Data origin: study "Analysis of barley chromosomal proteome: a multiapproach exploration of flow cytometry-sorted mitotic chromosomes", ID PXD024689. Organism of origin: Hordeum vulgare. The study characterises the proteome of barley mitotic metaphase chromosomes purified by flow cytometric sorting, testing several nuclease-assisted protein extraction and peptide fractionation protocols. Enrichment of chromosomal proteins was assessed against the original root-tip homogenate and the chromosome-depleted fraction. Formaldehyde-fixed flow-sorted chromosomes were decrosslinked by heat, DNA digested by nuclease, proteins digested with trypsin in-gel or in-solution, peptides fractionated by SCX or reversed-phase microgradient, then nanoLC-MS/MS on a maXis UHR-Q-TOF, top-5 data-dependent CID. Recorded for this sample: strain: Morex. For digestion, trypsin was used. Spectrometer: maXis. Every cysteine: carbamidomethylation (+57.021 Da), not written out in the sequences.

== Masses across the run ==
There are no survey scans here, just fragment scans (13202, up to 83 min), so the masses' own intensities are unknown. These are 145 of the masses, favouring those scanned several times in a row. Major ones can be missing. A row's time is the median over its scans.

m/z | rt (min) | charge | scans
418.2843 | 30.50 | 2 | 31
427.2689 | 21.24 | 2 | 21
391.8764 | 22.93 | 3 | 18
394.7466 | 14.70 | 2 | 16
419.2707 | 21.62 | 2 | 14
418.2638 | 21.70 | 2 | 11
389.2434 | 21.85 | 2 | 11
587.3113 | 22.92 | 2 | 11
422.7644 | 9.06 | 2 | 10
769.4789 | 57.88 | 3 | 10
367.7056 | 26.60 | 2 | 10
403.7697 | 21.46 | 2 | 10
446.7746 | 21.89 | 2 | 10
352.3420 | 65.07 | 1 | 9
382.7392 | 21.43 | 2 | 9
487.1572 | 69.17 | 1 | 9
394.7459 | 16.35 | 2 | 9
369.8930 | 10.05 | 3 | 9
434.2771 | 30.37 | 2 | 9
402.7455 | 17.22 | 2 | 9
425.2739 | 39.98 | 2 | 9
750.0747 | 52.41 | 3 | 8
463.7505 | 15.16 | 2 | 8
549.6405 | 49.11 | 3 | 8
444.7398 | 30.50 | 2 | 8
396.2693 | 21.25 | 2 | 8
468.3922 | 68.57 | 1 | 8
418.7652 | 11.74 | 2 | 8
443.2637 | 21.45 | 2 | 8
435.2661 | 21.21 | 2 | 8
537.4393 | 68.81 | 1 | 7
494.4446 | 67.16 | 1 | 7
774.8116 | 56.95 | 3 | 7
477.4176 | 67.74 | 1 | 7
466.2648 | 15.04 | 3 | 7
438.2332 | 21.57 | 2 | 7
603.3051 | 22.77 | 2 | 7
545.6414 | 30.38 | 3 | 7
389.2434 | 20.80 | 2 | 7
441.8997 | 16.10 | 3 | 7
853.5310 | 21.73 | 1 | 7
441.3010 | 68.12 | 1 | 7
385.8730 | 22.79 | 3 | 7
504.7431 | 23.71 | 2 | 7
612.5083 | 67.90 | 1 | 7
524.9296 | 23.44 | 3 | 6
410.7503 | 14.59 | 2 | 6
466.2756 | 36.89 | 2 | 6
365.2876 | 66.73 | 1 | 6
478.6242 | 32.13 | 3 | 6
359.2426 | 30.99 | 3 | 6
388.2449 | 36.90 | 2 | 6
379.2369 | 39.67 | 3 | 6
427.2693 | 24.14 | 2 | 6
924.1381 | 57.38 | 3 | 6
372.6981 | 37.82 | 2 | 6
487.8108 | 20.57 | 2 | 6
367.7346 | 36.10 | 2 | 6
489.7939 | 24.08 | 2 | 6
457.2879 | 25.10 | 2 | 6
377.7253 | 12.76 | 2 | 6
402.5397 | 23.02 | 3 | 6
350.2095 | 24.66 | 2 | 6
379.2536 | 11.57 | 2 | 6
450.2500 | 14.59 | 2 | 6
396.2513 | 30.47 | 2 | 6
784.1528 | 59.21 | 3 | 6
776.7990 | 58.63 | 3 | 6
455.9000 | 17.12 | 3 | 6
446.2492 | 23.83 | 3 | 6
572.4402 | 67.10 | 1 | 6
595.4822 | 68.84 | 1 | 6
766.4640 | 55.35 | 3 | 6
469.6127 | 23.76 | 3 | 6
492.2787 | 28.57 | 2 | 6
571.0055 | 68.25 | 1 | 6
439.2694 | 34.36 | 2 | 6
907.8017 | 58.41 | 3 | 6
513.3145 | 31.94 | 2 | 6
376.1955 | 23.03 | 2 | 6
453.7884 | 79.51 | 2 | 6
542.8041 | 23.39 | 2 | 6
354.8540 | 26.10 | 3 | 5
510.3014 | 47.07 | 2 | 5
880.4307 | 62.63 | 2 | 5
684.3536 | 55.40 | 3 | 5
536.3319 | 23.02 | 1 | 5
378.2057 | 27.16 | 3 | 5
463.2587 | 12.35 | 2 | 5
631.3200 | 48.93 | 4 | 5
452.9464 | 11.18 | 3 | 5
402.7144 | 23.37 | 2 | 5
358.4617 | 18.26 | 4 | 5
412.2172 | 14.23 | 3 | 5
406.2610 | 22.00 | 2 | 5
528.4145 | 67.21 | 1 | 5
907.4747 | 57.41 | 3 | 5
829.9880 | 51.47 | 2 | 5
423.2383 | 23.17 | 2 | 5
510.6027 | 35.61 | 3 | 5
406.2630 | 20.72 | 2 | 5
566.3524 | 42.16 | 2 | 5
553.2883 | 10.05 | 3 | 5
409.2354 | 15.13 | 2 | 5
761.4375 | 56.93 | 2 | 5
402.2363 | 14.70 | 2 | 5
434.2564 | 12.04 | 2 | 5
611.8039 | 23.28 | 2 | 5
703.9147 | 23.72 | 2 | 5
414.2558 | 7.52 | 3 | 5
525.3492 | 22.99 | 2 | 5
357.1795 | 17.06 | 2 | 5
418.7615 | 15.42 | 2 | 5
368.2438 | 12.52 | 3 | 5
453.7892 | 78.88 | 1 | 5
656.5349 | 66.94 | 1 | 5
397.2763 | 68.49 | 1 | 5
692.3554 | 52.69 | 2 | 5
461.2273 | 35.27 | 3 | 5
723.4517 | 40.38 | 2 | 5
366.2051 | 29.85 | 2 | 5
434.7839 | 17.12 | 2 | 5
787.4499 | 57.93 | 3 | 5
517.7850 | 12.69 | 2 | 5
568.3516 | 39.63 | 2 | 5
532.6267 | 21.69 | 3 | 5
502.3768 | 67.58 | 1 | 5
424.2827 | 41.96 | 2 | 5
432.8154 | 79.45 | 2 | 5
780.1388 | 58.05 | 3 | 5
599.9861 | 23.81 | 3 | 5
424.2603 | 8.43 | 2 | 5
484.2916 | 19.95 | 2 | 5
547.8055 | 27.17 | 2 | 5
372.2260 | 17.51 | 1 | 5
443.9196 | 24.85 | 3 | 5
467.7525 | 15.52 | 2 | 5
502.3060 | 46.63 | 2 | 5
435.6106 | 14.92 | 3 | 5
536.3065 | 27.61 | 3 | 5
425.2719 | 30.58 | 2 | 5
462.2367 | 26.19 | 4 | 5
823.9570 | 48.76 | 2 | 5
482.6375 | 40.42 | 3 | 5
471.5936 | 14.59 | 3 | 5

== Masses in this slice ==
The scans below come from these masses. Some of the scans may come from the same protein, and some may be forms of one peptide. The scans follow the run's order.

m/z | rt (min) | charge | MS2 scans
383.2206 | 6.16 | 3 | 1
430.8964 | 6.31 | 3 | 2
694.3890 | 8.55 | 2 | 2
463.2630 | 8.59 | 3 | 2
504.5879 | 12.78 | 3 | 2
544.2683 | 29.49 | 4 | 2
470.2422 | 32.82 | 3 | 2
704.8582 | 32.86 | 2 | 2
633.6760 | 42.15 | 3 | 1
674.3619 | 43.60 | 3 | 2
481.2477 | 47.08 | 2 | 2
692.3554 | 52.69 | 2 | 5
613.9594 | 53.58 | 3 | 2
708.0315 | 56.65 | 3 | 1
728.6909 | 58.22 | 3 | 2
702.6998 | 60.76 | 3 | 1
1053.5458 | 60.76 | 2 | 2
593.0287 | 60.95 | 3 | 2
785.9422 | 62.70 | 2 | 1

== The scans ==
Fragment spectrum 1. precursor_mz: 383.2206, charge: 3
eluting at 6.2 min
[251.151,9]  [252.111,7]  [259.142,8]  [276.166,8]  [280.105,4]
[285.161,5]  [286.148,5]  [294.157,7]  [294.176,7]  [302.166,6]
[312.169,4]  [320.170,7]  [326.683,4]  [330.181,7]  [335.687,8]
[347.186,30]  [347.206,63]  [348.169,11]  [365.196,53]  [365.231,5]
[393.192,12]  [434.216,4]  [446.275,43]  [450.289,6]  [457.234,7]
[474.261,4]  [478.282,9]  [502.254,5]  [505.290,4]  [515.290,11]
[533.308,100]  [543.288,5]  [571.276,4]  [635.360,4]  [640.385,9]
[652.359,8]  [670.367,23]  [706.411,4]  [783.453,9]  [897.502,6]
Leading candidate: LHNLHSVATR, probability 99%
Peak labels:
533.308  y5+
347.206  y3+
365.196  b3+
446.275  y4+
347.186  b3-H2O+
670.367  y6+
348.169  b3-NH3+
478.282  b4+
251.151  b2+
783.453  y7+
259.142  y2-NH3+
652.359  y6-H2O+
335.687  y6++
276.166  y2+
330.181  y3-NH3+
252.111  int(HN)
897.502  y8+
450.289  a4+
502.254  int(HNLH)
326.683  y6-H2O++

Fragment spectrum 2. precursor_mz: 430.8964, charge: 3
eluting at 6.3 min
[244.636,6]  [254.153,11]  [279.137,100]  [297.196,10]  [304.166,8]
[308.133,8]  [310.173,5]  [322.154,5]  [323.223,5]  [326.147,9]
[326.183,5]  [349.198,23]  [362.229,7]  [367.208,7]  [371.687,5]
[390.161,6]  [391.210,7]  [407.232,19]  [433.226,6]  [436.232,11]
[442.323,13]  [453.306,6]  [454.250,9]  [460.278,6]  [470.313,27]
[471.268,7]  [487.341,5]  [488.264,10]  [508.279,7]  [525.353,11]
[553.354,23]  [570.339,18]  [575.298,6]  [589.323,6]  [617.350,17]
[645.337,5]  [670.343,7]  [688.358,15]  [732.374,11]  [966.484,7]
Leading candidate: unidentified

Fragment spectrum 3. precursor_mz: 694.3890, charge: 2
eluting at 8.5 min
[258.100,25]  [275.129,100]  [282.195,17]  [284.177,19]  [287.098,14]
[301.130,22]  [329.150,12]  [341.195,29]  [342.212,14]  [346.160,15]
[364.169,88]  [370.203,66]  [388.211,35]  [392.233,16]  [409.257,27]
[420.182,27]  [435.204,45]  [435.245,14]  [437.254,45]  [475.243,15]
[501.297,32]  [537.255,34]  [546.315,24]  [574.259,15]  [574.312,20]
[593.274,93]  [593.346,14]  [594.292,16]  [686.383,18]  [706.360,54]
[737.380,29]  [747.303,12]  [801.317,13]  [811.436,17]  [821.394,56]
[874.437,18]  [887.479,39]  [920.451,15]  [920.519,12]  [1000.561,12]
Leading candidate: HHIIGQYVVGHK, probability 99%
Peak labels:
275.129  b2+
370.203  b3-H2O+
887.479  y8+
388.211  b3+
501.297  b4+
341.195  y3+
284.177  y2+
686.383  b6+
1000.561  y9+

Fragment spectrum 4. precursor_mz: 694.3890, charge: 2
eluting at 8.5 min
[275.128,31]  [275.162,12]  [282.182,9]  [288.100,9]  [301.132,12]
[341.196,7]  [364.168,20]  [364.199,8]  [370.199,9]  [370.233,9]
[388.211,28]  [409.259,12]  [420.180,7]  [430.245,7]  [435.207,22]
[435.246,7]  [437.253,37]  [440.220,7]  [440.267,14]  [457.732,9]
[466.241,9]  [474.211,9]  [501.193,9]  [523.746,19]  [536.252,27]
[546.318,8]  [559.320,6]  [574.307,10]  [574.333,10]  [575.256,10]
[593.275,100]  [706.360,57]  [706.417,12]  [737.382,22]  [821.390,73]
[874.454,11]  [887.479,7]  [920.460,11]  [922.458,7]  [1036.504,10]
Same precursor as scan 3 and at about the same time. Shared peaks include that scan's b2+, b3+, y3+ and y8+.
Leading candidate: HHIIGQYVVGHK, probability 90%
Peak labels:
275.128  b2+
388.211  b3+
440.267  y4+
370.199  b3-H2O+
466.241  b8-NH3++
887.479  y8+
341.196  y3+

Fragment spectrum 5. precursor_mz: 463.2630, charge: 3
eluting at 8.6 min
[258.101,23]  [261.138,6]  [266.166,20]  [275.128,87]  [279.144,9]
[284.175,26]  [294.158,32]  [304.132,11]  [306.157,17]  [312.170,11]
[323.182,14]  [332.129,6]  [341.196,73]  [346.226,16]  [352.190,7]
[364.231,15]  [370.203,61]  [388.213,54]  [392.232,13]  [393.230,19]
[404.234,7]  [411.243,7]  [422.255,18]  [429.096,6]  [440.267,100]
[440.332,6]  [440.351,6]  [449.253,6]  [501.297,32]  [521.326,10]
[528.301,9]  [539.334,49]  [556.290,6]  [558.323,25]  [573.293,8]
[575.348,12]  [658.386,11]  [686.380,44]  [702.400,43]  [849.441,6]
The same neutral mass as scan 3, in a different charge state and at about the same time. The peaks in common include scan 3's b2+, b3+, b4+, b6+, y2+ and y3+.
Leading candidate: HHIIGQYVVGHK, probability 99%
Peak labels:
440.267  y4+
275.128  b2+
341.196  y3+
370.203  b3-H2O+
388.213  b3+
539.334  y5+
686.380  b6+
702.400  y6+
294.158  int(VGH)
501.297  b4+
284.175  y2+
558.323  b5+
266.166  y2-H2O+
393.230  int(VVGH)
422.255  y4-H2O+
658.386  a6+
849.441  b7+

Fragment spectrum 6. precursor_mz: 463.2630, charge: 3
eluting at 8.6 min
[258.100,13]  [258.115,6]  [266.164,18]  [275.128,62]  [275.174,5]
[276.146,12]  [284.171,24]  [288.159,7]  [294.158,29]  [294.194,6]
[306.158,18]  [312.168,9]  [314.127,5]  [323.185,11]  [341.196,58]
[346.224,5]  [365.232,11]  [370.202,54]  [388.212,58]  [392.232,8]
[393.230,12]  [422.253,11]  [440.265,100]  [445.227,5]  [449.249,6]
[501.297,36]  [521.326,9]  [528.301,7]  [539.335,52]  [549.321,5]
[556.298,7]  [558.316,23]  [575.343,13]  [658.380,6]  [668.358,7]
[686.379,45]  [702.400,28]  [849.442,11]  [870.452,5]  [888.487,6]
The same precursor as scan 5 and at about the same time. The peaks in common include scan 5's b5+, b6+, b7+, y2+, y3+, y4+, y5+ and y6+.
Leading candidate: HHIIGQYVVGHK, probability 99%
Peak labels:
440.265  y4+
275.128  b2+
341.196  y3+
388.212  b3+
370.202  b3-H2O+
539.335  y5+
686.379  b6+
501.297  b4+
294.158  int(VGH)
702.400  y6+
284.171  y2+
558.316  b5+
266.164  y2-H2O+
393.230  int(VVGH)
323.185  y3-H2O+
849.442  b7+
422.253  y4-H2O+
658.380  a6+
870.452  y8-NH3+

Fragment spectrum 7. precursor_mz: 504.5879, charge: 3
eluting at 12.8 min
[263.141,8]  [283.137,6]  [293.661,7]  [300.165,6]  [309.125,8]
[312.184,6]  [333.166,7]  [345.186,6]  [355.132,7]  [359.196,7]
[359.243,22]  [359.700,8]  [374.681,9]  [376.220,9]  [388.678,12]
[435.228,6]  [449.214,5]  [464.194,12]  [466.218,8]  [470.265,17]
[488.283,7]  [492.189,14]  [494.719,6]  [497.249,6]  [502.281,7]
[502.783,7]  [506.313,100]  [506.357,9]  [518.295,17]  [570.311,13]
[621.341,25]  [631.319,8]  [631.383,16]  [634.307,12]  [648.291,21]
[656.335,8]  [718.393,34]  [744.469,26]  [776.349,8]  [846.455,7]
Leading candidate: EAGDHRQPDFLAR, probability 99%
Peak labels:
506.313  y4+
718.393  y6+
621.341  y5+
359.243  y3+
648.291  b6-H2O+
492.189  b5-H2O+
570.311  y9++
388.678  b7-H2O++
466.218  int(GDHR)
656.335  y11++
776.349  b7-H2O+
359.700  y6++
846.455  y7+
497.249  int(RQPD)
494.719  b9-H2O++

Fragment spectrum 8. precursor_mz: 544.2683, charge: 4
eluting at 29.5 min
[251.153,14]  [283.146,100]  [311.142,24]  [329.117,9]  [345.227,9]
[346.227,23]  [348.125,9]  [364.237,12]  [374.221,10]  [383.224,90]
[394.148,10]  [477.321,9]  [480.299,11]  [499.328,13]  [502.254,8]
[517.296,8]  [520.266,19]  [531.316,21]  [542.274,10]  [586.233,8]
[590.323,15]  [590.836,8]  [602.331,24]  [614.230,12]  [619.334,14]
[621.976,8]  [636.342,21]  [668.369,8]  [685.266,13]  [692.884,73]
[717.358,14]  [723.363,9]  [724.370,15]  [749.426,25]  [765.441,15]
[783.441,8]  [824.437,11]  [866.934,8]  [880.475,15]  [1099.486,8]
Leading candidate: YFMDTEHASLVDERPHVK, probability 90%
Peak labels:
283.146  a2+
383.224  y6++
311.142  b2+
520.266  int(ERPH)
880.475  y7+
765.441  y6+
590.323  y10++
480.299  y4+
394.148  int(FMD)
374.221  y6-H2O++
348.125  int(MDT)
866.934  y15++
621.976  y16+++

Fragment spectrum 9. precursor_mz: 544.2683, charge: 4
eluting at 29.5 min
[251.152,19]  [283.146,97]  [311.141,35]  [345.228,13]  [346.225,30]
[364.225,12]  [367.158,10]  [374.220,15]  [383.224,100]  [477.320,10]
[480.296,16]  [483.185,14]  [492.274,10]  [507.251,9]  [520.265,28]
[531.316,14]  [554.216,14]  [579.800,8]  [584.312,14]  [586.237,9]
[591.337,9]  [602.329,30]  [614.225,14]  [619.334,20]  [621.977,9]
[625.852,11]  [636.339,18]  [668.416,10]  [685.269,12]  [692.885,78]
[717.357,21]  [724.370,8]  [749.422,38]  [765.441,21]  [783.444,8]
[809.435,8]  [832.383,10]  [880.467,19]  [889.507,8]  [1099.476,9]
The same precursor as scan 8 and at about the same time. Recurring here: scan 8's b2+, y4+, y6+, y6++, y7+ and y16+++.
Leading candidate: YFMDTEHASLVDERPHVK, probability 90%
Peak labels:
383.224  y6++
283.146  a2+
311.141  b2+
520.265  int(ERPH)
765.441  y6+
880.467  y7+
480.296  y4+
374.220  y6-H2O++
483.185  int(DTEH)
625.852  y11++
621.977  y16+++

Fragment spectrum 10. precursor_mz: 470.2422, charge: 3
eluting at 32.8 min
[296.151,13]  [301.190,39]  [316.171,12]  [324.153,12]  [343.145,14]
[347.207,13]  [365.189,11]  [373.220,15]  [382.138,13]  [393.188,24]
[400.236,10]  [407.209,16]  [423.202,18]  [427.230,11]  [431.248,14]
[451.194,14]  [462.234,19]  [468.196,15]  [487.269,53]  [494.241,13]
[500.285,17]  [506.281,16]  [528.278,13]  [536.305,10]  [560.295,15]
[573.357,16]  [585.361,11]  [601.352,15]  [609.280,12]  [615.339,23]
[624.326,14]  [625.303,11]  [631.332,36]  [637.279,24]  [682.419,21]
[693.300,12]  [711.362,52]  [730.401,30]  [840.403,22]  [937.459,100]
Leading candidate: FLPNPESHWGPK, probability 99%
Peak labels:
937.459  y8+
487.269  y4+
711.362  y6+
301.190  y3+
631.332  y11++
637.279  int(PESHW)
840.403  y7+
624.326  y5+
451.194  int(PESH)

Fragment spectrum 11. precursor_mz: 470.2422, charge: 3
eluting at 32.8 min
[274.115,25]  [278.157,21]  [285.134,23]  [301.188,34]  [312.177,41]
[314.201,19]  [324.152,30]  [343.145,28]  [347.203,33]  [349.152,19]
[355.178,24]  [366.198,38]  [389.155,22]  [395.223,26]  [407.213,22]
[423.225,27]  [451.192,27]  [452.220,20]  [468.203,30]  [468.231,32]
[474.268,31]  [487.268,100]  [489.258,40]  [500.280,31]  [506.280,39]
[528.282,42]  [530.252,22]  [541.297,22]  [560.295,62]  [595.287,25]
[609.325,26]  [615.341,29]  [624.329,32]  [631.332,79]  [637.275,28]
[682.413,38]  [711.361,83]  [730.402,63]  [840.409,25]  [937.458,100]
The same precursor as scan 10 and at about the same time. Recurring here: that scan's y3+, y4+, y5+, y6+, y7+, y8+ and y11++.
Leading candidate: FLPNPESHWGPK, probability 99%
Peak labels:
937.458  y8+
487.268  y4+
711.361  y6+
631.332  y11++
301.188  y3+
624.329  y5+
468.203  int(SHWG)
637.275  int(PESHW)
840.409  y7+

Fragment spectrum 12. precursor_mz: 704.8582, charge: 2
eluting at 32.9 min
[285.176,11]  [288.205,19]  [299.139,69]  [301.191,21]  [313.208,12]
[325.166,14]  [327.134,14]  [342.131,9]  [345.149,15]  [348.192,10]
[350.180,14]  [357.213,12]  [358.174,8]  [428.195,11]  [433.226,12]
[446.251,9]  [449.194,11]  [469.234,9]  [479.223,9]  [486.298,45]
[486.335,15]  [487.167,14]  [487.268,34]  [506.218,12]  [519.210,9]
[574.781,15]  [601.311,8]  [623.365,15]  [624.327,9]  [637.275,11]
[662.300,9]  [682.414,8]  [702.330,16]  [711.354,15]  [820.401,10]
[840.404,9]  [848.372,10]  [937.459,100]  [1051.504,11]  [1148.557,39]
Same neutral mass as scan 10, at another charge and at about the same time. Recurring here: scan 10's y3+, y4+, y5+, y6+, y7+ and y8+.
Leading candidate: FLPNPESHWGPK, probability 99%
Peak labels:
937.459  y8+
1148.557  y10+
487.268  y4+
301.191  y3+
711.354  y6+
574.781  y10++
1051.504  y9+
637.275  int(PESHW)
469.234  y8++
624.327  y5+
840.404  y7+

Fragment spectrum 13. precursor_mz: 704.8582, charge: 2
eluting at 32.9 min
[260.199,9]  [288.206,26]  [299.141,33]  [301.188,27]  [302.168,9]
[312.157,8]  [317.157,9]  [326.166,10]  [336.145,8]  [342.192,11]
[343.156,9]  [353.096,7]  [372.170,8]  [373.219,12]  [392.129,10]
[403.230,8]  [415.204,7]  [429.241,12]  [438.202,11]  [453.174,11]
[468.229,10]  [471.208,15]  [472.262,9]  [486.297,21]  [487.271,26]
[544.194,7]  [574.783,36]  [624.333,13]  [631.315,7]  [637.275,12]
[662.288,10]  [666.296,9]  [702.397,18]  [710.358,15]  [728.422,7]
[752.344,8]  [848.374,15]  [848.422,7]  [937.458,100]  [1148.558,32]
The same precursor as scan 12 and at about the same time. Shared peaks include that scan's y3+, y4+, y5+, y8+, y10+ and y10++.
Leading candidate: FLPNPESHWGPK, probability 99%
Peak labels:
937.458  y8+
574.783  y10++
1148.558  y10+
301.188  y3+
487.271  y4+
624.333  y5+
637.275  int(PESHW)
438.202  int(PNPE)
472.262  b4+
631.315  y11++

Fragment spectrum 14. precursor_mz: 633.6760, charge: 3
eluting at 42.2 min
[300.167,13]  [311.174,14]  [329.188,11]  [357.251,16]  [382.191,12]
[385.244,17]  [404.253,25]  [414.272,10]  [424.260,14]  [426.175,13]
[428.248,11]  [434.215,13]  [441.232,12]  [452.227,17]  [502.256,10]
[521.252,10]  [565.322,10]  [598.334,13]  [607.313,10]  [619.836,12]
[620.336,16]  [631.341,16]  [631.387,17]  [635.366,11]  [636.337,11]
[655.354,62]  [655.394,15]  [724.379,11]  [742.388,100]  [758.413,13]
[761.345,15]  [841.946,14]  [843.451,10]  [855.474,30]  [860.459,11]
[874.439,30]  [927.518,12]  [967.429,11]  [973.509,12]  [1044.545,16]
Leading candidate: MGLTDKDIVALSGGHSLGK, probability 90%
Peak labels:
742.388  y8+
655.354  y7+
874.439  b8+
855.474  y9+
404.253  y4+
1044.545  b10+
598.334  y6+
973.509  b9+
724.379  y8-H2O+

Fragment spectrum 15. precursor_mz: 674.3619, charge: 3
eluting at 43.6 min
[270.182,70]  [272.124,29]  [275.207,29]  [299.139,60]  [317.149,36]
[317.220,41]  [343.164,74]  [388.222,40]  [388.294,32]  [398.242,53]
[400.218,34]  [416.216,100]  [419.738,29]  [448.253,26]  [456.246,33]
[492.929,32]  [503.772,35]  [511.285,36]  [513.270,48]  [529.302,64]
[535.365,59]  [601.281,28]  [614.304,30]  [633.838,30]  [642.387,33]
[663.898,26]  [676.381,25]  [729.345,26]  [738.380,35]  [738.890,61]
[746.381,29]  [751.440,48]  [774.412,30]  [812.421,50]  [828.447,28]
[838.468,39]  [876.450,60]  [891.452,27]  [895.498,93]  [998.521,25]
Leading candidate: GLVQDLEKDQGSSEFLKK, probability 99%
Peak labels:
895.498  y8+
343.164  int(VQD)
270.182  b3+
876.450  y15++
535.365  y4+
398.242  b4+
812.421  y14++
751.440  y6+
513.270  b5+
838.468  y7+
503.772  y9-NH3++
738.380  b7-NH3+
456.246  int(LVQD)
388.294  y3+
633.838  y11++
275.207  y2+
746.381  y13-NH3++
419.738  y7++
448.253  y8++
998.521  b9+

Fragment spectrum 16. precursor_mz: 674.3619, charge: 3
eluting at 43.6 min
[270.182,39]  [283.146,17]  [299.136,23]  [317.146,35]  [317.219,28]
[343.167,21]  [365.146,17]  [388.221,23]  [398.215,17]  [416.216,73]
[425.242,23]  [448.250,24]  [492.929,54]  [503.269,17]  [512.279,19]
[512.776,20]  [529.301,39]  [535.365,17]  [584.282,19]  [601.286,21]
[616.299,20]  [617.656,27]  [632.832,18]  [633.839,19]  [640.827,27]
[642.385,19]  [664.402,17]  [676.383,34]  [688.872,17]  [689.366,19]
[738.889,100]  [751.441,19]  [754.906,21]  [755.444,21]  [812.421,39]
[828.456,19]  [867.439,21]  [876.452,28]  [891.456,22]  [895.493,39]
The same precursor as scan 15 and at about the same time. Shared peaks include that scan's b3+, y4+, y6+, y8+, y8++, y11++, y14++ and y15++.
Leading candidate: GLVQDLEKDQGSSEFLKK, probability 99%
Peak labels:
270.182  b3+
812.421  y14++
895.493  y8+
876.452  y15++
617.656  y16+++
448.250  y8++
867.439  y15-H2O++
754.906  y13++
512.776  y9++ isotope
689.366  y12-H2O++
512.279  y9++
633.839  y11++
751.441  y6+
664.402  y5+
503.269  y9-H2O++
535.365  y4+

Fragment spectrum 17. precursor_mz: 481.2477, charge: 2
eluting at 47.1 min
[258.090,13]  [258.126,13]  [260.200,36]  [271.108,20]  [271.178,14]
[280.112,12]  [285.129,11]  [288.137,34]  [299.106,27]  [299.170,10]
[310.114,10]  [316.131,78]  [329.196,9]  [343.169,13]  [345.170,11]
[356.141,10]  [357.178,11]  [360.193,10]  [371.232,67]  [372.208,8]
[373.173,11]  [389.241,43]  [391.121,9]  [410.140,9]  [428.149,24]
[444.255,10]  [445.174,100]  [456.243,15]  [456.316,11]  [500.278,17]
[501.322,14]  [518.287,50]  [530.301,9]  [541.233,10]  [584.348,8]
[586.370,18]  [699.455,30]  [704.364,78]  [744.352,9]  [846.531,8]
Leading candidate: AWWEELK, probability 99%
Peak labels:
445.174  int(WEE)
704.364  y5+
371.232  y3-H2O+
518.287  y4+
389.241  y3+
260.200  y2+
500.278  y4-H2O+
258.126  b2+

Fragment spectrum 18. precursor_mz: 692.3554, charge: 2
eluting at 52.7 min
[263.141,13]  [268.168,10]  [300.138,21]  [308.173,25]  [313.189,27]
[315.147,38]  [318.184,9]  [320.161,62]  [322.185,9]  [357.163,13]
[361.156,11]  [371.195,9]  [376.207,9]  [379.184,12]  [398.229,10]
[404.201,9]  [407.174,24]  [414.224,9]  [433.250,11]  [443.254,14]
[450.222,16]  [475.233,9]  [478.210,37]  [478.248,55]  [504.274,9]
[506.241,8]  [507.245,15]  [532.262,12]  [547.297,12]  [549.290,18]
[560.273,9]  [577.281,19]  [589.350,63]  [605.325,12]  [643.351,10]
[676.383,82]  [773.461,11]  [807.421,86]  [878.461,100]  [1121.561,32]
Leading candidate: VYGWAMSPFVAR, probability 99%
Peak labels:
878.461  y8+
807.421  y7+
676.383  y6+
589.350  y5+
320.161  b3+
478.248  a4+
315.147  int(GWA)
478.210  int(YGWA)
1121.561  y10+
407.174  int(YGW)
577.281  b5+
263.141  b2+
318.184  int(FVA)
506.241  b4+

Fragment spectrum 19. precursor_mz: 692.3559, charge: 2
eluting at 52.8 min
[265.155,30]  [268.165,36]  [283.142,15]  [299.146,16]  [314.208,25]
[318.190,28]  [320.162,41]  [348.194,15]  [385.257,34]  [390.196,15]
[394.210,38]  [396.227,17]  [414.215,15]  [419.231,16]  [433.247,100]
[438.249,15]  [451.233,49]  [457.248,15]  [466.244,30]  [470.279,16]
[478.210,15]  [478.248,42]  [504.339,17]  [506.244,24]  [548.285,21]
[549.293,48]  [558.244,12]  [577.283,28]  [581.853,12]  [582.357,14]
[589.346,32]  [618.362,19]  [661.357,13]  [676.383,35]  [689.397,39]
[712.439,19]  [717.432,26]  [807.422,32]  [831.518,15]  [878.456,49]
Same precursor as scan 18 and at about the same time. Shared peaks include that scan's b3+, b4+, b5+, y5+, y6+, y7+ and y8+.
Leading candidate: VYGWAMSPFVAR, probability 90%
Peak labels:
878.456  y8+
478.248  a4+
320.162  b3+
676.383  y6+
589.346  y5+
807.422  y7+
577.283  b5+
506.244  b4+
478.210  int(YGWA)

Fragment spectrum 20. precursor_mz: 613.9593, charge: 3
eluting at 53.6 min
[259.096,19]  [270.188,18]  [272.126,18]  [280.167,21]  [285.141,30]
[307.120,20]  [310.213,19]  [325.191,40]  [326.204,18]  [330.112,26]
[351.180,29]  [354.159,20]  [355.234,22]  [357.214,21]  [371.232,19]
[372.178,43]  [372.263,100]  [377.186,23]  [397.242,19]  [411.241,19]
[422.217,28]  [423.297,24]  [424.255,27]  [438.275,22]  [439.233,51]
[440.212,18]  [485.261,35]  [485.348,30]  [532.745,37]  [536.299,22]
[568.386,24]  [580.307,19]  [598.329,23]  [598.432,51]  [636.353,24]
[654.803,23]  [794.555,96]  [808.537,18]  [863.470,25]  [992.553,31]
Leading candidate: GHGVWHFDQMLLEEAA, probability 60%
Peak labels:
532.745  b9++
351.180  b4+
654.803  b11++
272.126  y3-H2O+
Probable co-eluting peptide: LLSGVTIAHGGVIPNINPVLLPKK/4 at m/z 613.38, with y3+ 372.263, y4+ 485.348, y5+ 598.432, y7+ 794.555

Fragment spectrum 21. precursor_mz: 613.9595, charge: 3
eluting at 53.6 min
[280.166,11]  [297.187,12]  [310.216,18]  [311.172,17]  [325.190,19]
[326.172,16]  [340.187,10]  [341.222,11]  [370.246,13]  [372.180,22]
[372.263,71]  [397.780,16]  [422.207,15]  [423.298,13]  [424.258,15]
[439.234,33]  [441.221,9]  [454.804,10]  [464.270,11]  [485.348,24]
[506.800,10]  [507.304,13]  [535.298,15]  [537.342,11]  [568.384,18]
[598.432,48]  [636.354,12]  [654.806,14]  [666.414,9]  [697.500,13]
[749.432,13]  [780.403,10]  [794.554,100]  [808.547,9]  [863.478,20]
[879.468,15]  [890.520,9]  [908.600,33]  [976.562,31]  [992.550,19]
Leading candidate: GHGVWHFDQMLLEEAA, probability 60%
Peak labels:
654.806  b11++
Probable co-eluting peptide: LLSGVTIAHGGVIPNINPVLLPKK/4 at m/z 613.38, with y3+ 372.263, y4+ 485.348, y5+ 598.432, y6+ 697.500, y7+ 794.554

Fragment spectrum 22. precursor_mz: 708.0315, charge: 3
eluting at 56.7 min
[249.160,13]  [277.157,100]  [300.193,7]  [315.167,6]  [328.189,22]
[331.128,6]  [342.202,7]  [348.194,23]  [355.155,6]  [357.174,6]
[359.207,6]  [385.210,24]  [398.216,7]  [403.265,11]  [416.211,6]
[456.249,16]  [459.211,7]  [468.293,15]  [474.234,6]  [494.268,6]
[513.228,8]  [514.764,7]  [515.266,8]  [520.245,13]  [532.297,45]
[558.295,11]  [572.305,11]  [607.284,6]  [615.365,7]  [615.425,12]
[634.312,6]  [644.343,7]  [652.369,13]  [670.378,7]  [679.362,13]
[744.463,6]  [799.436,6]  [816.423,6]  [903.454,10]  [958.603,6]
Leading candidate: YLAGDSLSLADLSHFPLM(ox)R, probability 90%
Peak labels:
277.157  b2+
532.297  y4+
348.194  b3+
468.293  y4-CH4SO+
249.160  a2+
679.362  y5+
520.245  b5+
903.454  y7+
515.266  y4-NH3+
615.365  y5-CH4SO+
816.423  y6+
331.128  int(AGDS)
607.284  b6+

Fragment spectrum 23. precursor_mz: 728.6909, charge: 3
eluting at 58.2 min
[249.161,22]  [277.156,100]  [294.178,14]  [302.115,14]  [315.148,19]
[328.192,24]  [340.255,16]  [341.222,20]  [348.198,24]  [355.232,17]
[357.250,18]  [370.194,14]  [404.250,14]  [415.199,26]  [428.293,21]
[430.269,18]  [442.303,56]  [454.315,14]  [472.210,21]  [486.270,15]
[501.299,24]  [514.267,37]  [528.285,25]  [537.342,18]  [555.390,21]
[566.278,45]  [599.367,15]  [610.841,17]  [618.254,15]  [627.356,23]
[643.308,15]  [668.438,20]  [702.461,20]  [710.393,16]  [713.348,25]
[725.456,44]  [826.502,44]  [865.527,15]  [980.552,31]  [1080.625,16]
Leading candidate: YLAGDDISLADLSHFPFM(ox)R, probability 45%
Peak labels:
277.156  b2+
566.278  y4+
713.348  y5+
348.198  b3+
249.161  a2+

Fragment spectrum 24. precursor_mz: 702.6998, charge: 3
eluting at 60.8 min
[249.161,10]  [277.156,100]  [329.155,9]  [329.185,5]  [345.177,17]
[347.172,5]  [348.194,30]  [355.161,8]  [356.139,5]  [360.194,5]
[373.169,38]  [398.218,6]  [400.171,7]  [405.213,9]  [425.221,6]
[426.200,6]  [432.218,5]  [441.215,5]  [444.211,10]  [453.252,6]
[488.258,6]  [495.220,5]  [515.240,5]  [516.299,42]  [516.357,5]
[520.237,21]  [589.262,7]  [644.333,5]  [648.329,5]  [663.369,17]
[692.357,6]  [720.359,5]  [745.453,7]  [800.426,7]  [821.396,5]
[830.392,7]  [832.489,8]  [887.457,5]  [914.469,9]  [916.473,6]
Relative to scan 22, the neutral mass is about 16.00 Da lighter. The peaks in common include scan 22's b2+, b3+ and b5+. Shifted by that mass: scan 22's y4+ to 516.299, y5+ to 663.369, y6+ to 800.426, y7+ to 887.457.
Leading candidate: YLAGDSLSLADLSHFPLMR, probability 99%
Peak labels:
277.156  b2+
516.299  y4+
348.194  b3+
520.237  b5+
663.369  y5+
249.161  a2+
405.213  b4+
800.426  y6+
589.262  b6-H2O+
720.359  b7+
887.457  y7+

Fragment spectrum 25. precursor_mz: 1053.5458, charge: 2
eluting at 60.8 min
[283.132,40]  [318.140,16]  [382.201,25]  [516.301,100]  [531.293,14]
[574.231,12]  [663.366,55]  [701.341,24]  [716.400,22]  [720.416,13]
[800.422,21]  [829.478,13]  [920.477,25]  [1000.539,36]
Same neutral mass as scan 24, in a different charge state and at about the same time. The peaks in common include that scan's y4+, y5+ and y6+.
Leading candidate: YLAGDSLSLADLSHFPLMR, probability 90%
Peak labels:
516.301  y4+
663.366  y5+
1000.539  y8+
920.477  b9+
800.422  y6+

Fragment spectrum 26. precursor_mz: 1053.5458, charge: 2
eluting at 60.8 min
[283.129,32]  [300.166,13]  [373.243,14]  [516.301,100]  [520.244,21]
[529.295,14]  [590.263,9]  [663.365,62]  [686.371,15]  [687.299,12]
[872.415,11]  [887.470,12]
The same neutral mass as scan 24, at another charge and at about the same time. The peaks in common include scan 24's b5+, y4+, y5+ and y7+.
Leading candidate: YLAGDSLSLADLSHFPLMR, probability 60%
Peak labels:
516.301  y4+
663.365  y5+
520.244  b5+
887.470  y7+

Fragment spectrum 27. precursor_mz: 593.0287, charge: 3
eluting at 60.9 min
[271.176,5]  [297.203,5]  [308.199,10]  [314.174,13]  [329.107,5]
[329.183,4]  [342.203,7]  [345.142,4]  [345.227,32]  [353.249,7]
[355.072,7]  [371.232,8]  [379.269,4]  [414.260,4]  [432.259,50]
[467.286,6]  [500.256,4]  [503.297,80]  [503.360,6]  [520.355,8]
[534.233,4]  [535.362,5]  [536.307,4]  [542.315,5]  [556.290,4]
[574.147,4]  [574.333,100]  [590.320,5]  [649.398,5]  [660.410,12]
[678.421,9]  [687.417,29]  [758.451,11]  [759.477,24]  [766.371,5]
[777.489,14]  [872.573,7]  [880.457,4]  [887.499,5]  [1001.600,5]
Leading candidate: ELKPPIVLEALAASGLR, probability 99%
Peak labels:
574.333  y6+
503.297  y5+
432.259  y4+
345.227  y3+
687.417  y7+
759.477  b7-H2O+
777.489  b7+
314.174  int(LEA)
660.410  b6-H2O+
758.451  y8+
308.199  int(PPI)
678.421  b6+
371.232  b3+
520.355  int(PPIVL)
872.573  b8-H2O+
342.203  int(VLE)
887.499  y9+
271.176  y2-NH3+
1001.600  b9-H2O+
649.398  int(PPIVLE)
329.183  int(ASGL)

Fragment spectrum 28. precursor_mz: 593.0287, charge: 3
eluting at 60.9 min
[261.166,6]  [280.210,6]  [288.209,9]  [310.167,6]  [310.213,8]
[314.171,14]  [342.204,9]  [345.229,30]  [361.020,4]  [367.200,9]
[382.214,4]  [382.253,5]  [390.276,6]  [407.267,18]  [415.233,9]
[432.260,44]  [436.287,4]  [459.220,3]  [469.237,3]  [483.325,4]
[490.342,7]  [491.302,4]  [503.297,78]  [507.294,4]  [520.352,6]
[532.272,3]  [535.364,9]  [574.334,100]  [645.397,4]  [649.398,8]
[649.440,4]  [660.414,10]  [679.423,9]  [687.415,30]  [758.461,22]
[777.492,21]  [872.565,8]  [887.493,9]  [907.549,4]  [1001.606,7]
The same precursor as scan 27 and at about the same time. The peaks in common include that scan's b7+, y3+, y4+, y5+, y6+, y7+, y8+ and y9+.
Leading candidate: ELKPPIVLEALAASGLR, probability 99%
Peak labels:
574.334  y6+
503.297  y5+
432.260  y4+
687.415  y7+
345.229  y3+
758.461  y8+
777.492  b7+
407.267  int(PPIV)
314.171  int(LEA)
660.414  b6-H2O+
887.493  y9+
415.233  y4-NH3+
288.209  y2+
342.204  int(VLE)
310.213  int(PIV)
649.398  int(PPIVLE)
872.565  b8-H2O+
1001.606  b9-H2O+
520.352  int(PPIVL)

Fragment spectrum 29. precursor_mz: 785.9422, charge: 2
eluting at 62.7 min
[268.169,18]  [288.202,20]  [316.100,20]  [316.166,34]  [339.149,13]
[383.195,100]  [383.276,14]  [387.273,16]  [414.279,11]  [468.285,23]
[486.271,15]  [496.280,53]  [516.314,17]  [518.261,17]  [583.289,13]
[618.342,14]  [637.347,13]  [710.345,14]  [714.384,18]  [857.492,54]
Leading candidate: AFPLGDLPMLEVLR, probability 90%
Peak labels:
383.195  int(PLGD)
857.492  y7+
496.280  int(PLGDL)
316.166  b3+
288.202  y2+
714.384  b7+
516.314  y4+
387.273  y3+
486.271  b5+
583.289  b6-H2O+

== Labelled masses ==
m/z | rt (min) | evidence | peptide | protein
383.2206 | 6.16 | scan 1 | LHNLHSVATR | Ferritin (A0A8I6XZU9)
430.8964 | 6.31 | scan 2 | unlabelled | -
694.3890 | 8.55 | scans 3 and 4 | HHIIGQYVVGHK | Predicted protein (F2CRR9)
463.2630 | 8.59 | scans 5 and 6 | HHIIGQYVVGHK | Predicted protein (F2CRR9)
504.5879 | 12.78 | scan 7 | EAGDHRQPDFLAR | glutathione transferase (A0A8I6WE67)
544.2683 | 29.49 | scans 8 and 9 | YFMDTEHASLVDERPHVK | glutathione transferase (A0A8I6WE67)
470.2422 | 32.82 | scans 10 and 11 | FLPNPESHWGPK | tRNA (guanine(26)-N(2))-dimethyltransferase (A0A8I6Y0G2)
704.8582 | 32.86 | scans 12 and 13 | FLPNPESHWGPK | tRNA (guanine(26)-N(2))-dimethyltransferase (A0A8I6Y0G2)
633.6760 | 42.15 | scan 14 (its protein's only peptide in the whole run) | MGLTDKDIVALSGGHSLGK | L-ascorbate peroxidase (A0A8I6YVF5) (rests on one peptide)
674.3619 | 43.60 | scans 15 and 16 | GLVQDLEKDQGSSEFLKK | Predicted protein (F2CRR9)
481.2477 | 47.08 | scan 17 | AWWEELK | glutathione transferase (A0A8I6WE67)
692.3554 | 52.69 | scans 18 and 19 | VYGWAMSPFVAR | glutathione transferase (A0A8I6WE67)
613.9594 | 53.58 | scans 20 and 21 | GHGVWHFDQMLLEEAA (uncertain) | Ferritin (A0A8I6XZU9), if the peptide is right
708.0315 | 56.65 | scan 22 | YLAGDSLSLADLSHFPLM(ox)R | glutathione transferase (A0A8I6WE67)
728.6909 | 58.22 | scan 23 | YLAGDDISLADLSHFPFM(ox)R (only a guess) | a variant or close relative of glutathione transferase (A0A8I6WE67), if the peptide is right
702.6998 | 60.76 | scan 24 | YLAGDSLSLADLSHFPLMR | glutathione transferase (A0A8I6WE67)
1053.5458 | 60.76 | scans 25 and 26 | YLAGDSLSLADLSHFPLMR | glutathione transferase (A0A8I6WE67)
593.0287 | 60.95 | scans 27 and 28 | ELKPPIVLEALAASGLR | tRNA (guanine(26)-N(2))-dimethyltransferase (A0A8I6Y0G2)
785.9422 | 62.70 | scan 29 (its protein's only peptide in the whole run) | AFPLGDLPMLEVLR | Imidazole glycerol phosphate synthase hisHF (A0A8I6X374) (rests on one peptide)

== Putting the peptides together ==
- Scans 3, 4, 5, 6, 15 and 16: 2 peptides of Predicted protein (LOC123425075, F2CRR9). These scans cover residues 95-124 of its 130 residues.
- Scans 7, 8, 9, 17, 18, 19, 22, 24 and 25: 5 peptides of glutathione transferase (LOC123425127, A0A8I6WE67). These scans cover residues 44-55, 75-87 and 193-236 of its 260 residues. Scans 23 and 26 may belong here too.
- Scans 10, 11, 12, 13, 27 and 28: 2 peptides of tRNA (guanine(26)-N(2))-dimethyltransferase (LOC123449027, A0A8I6Y0G2). These scans cover residues 125-141 and 522-533 of its 601 residues.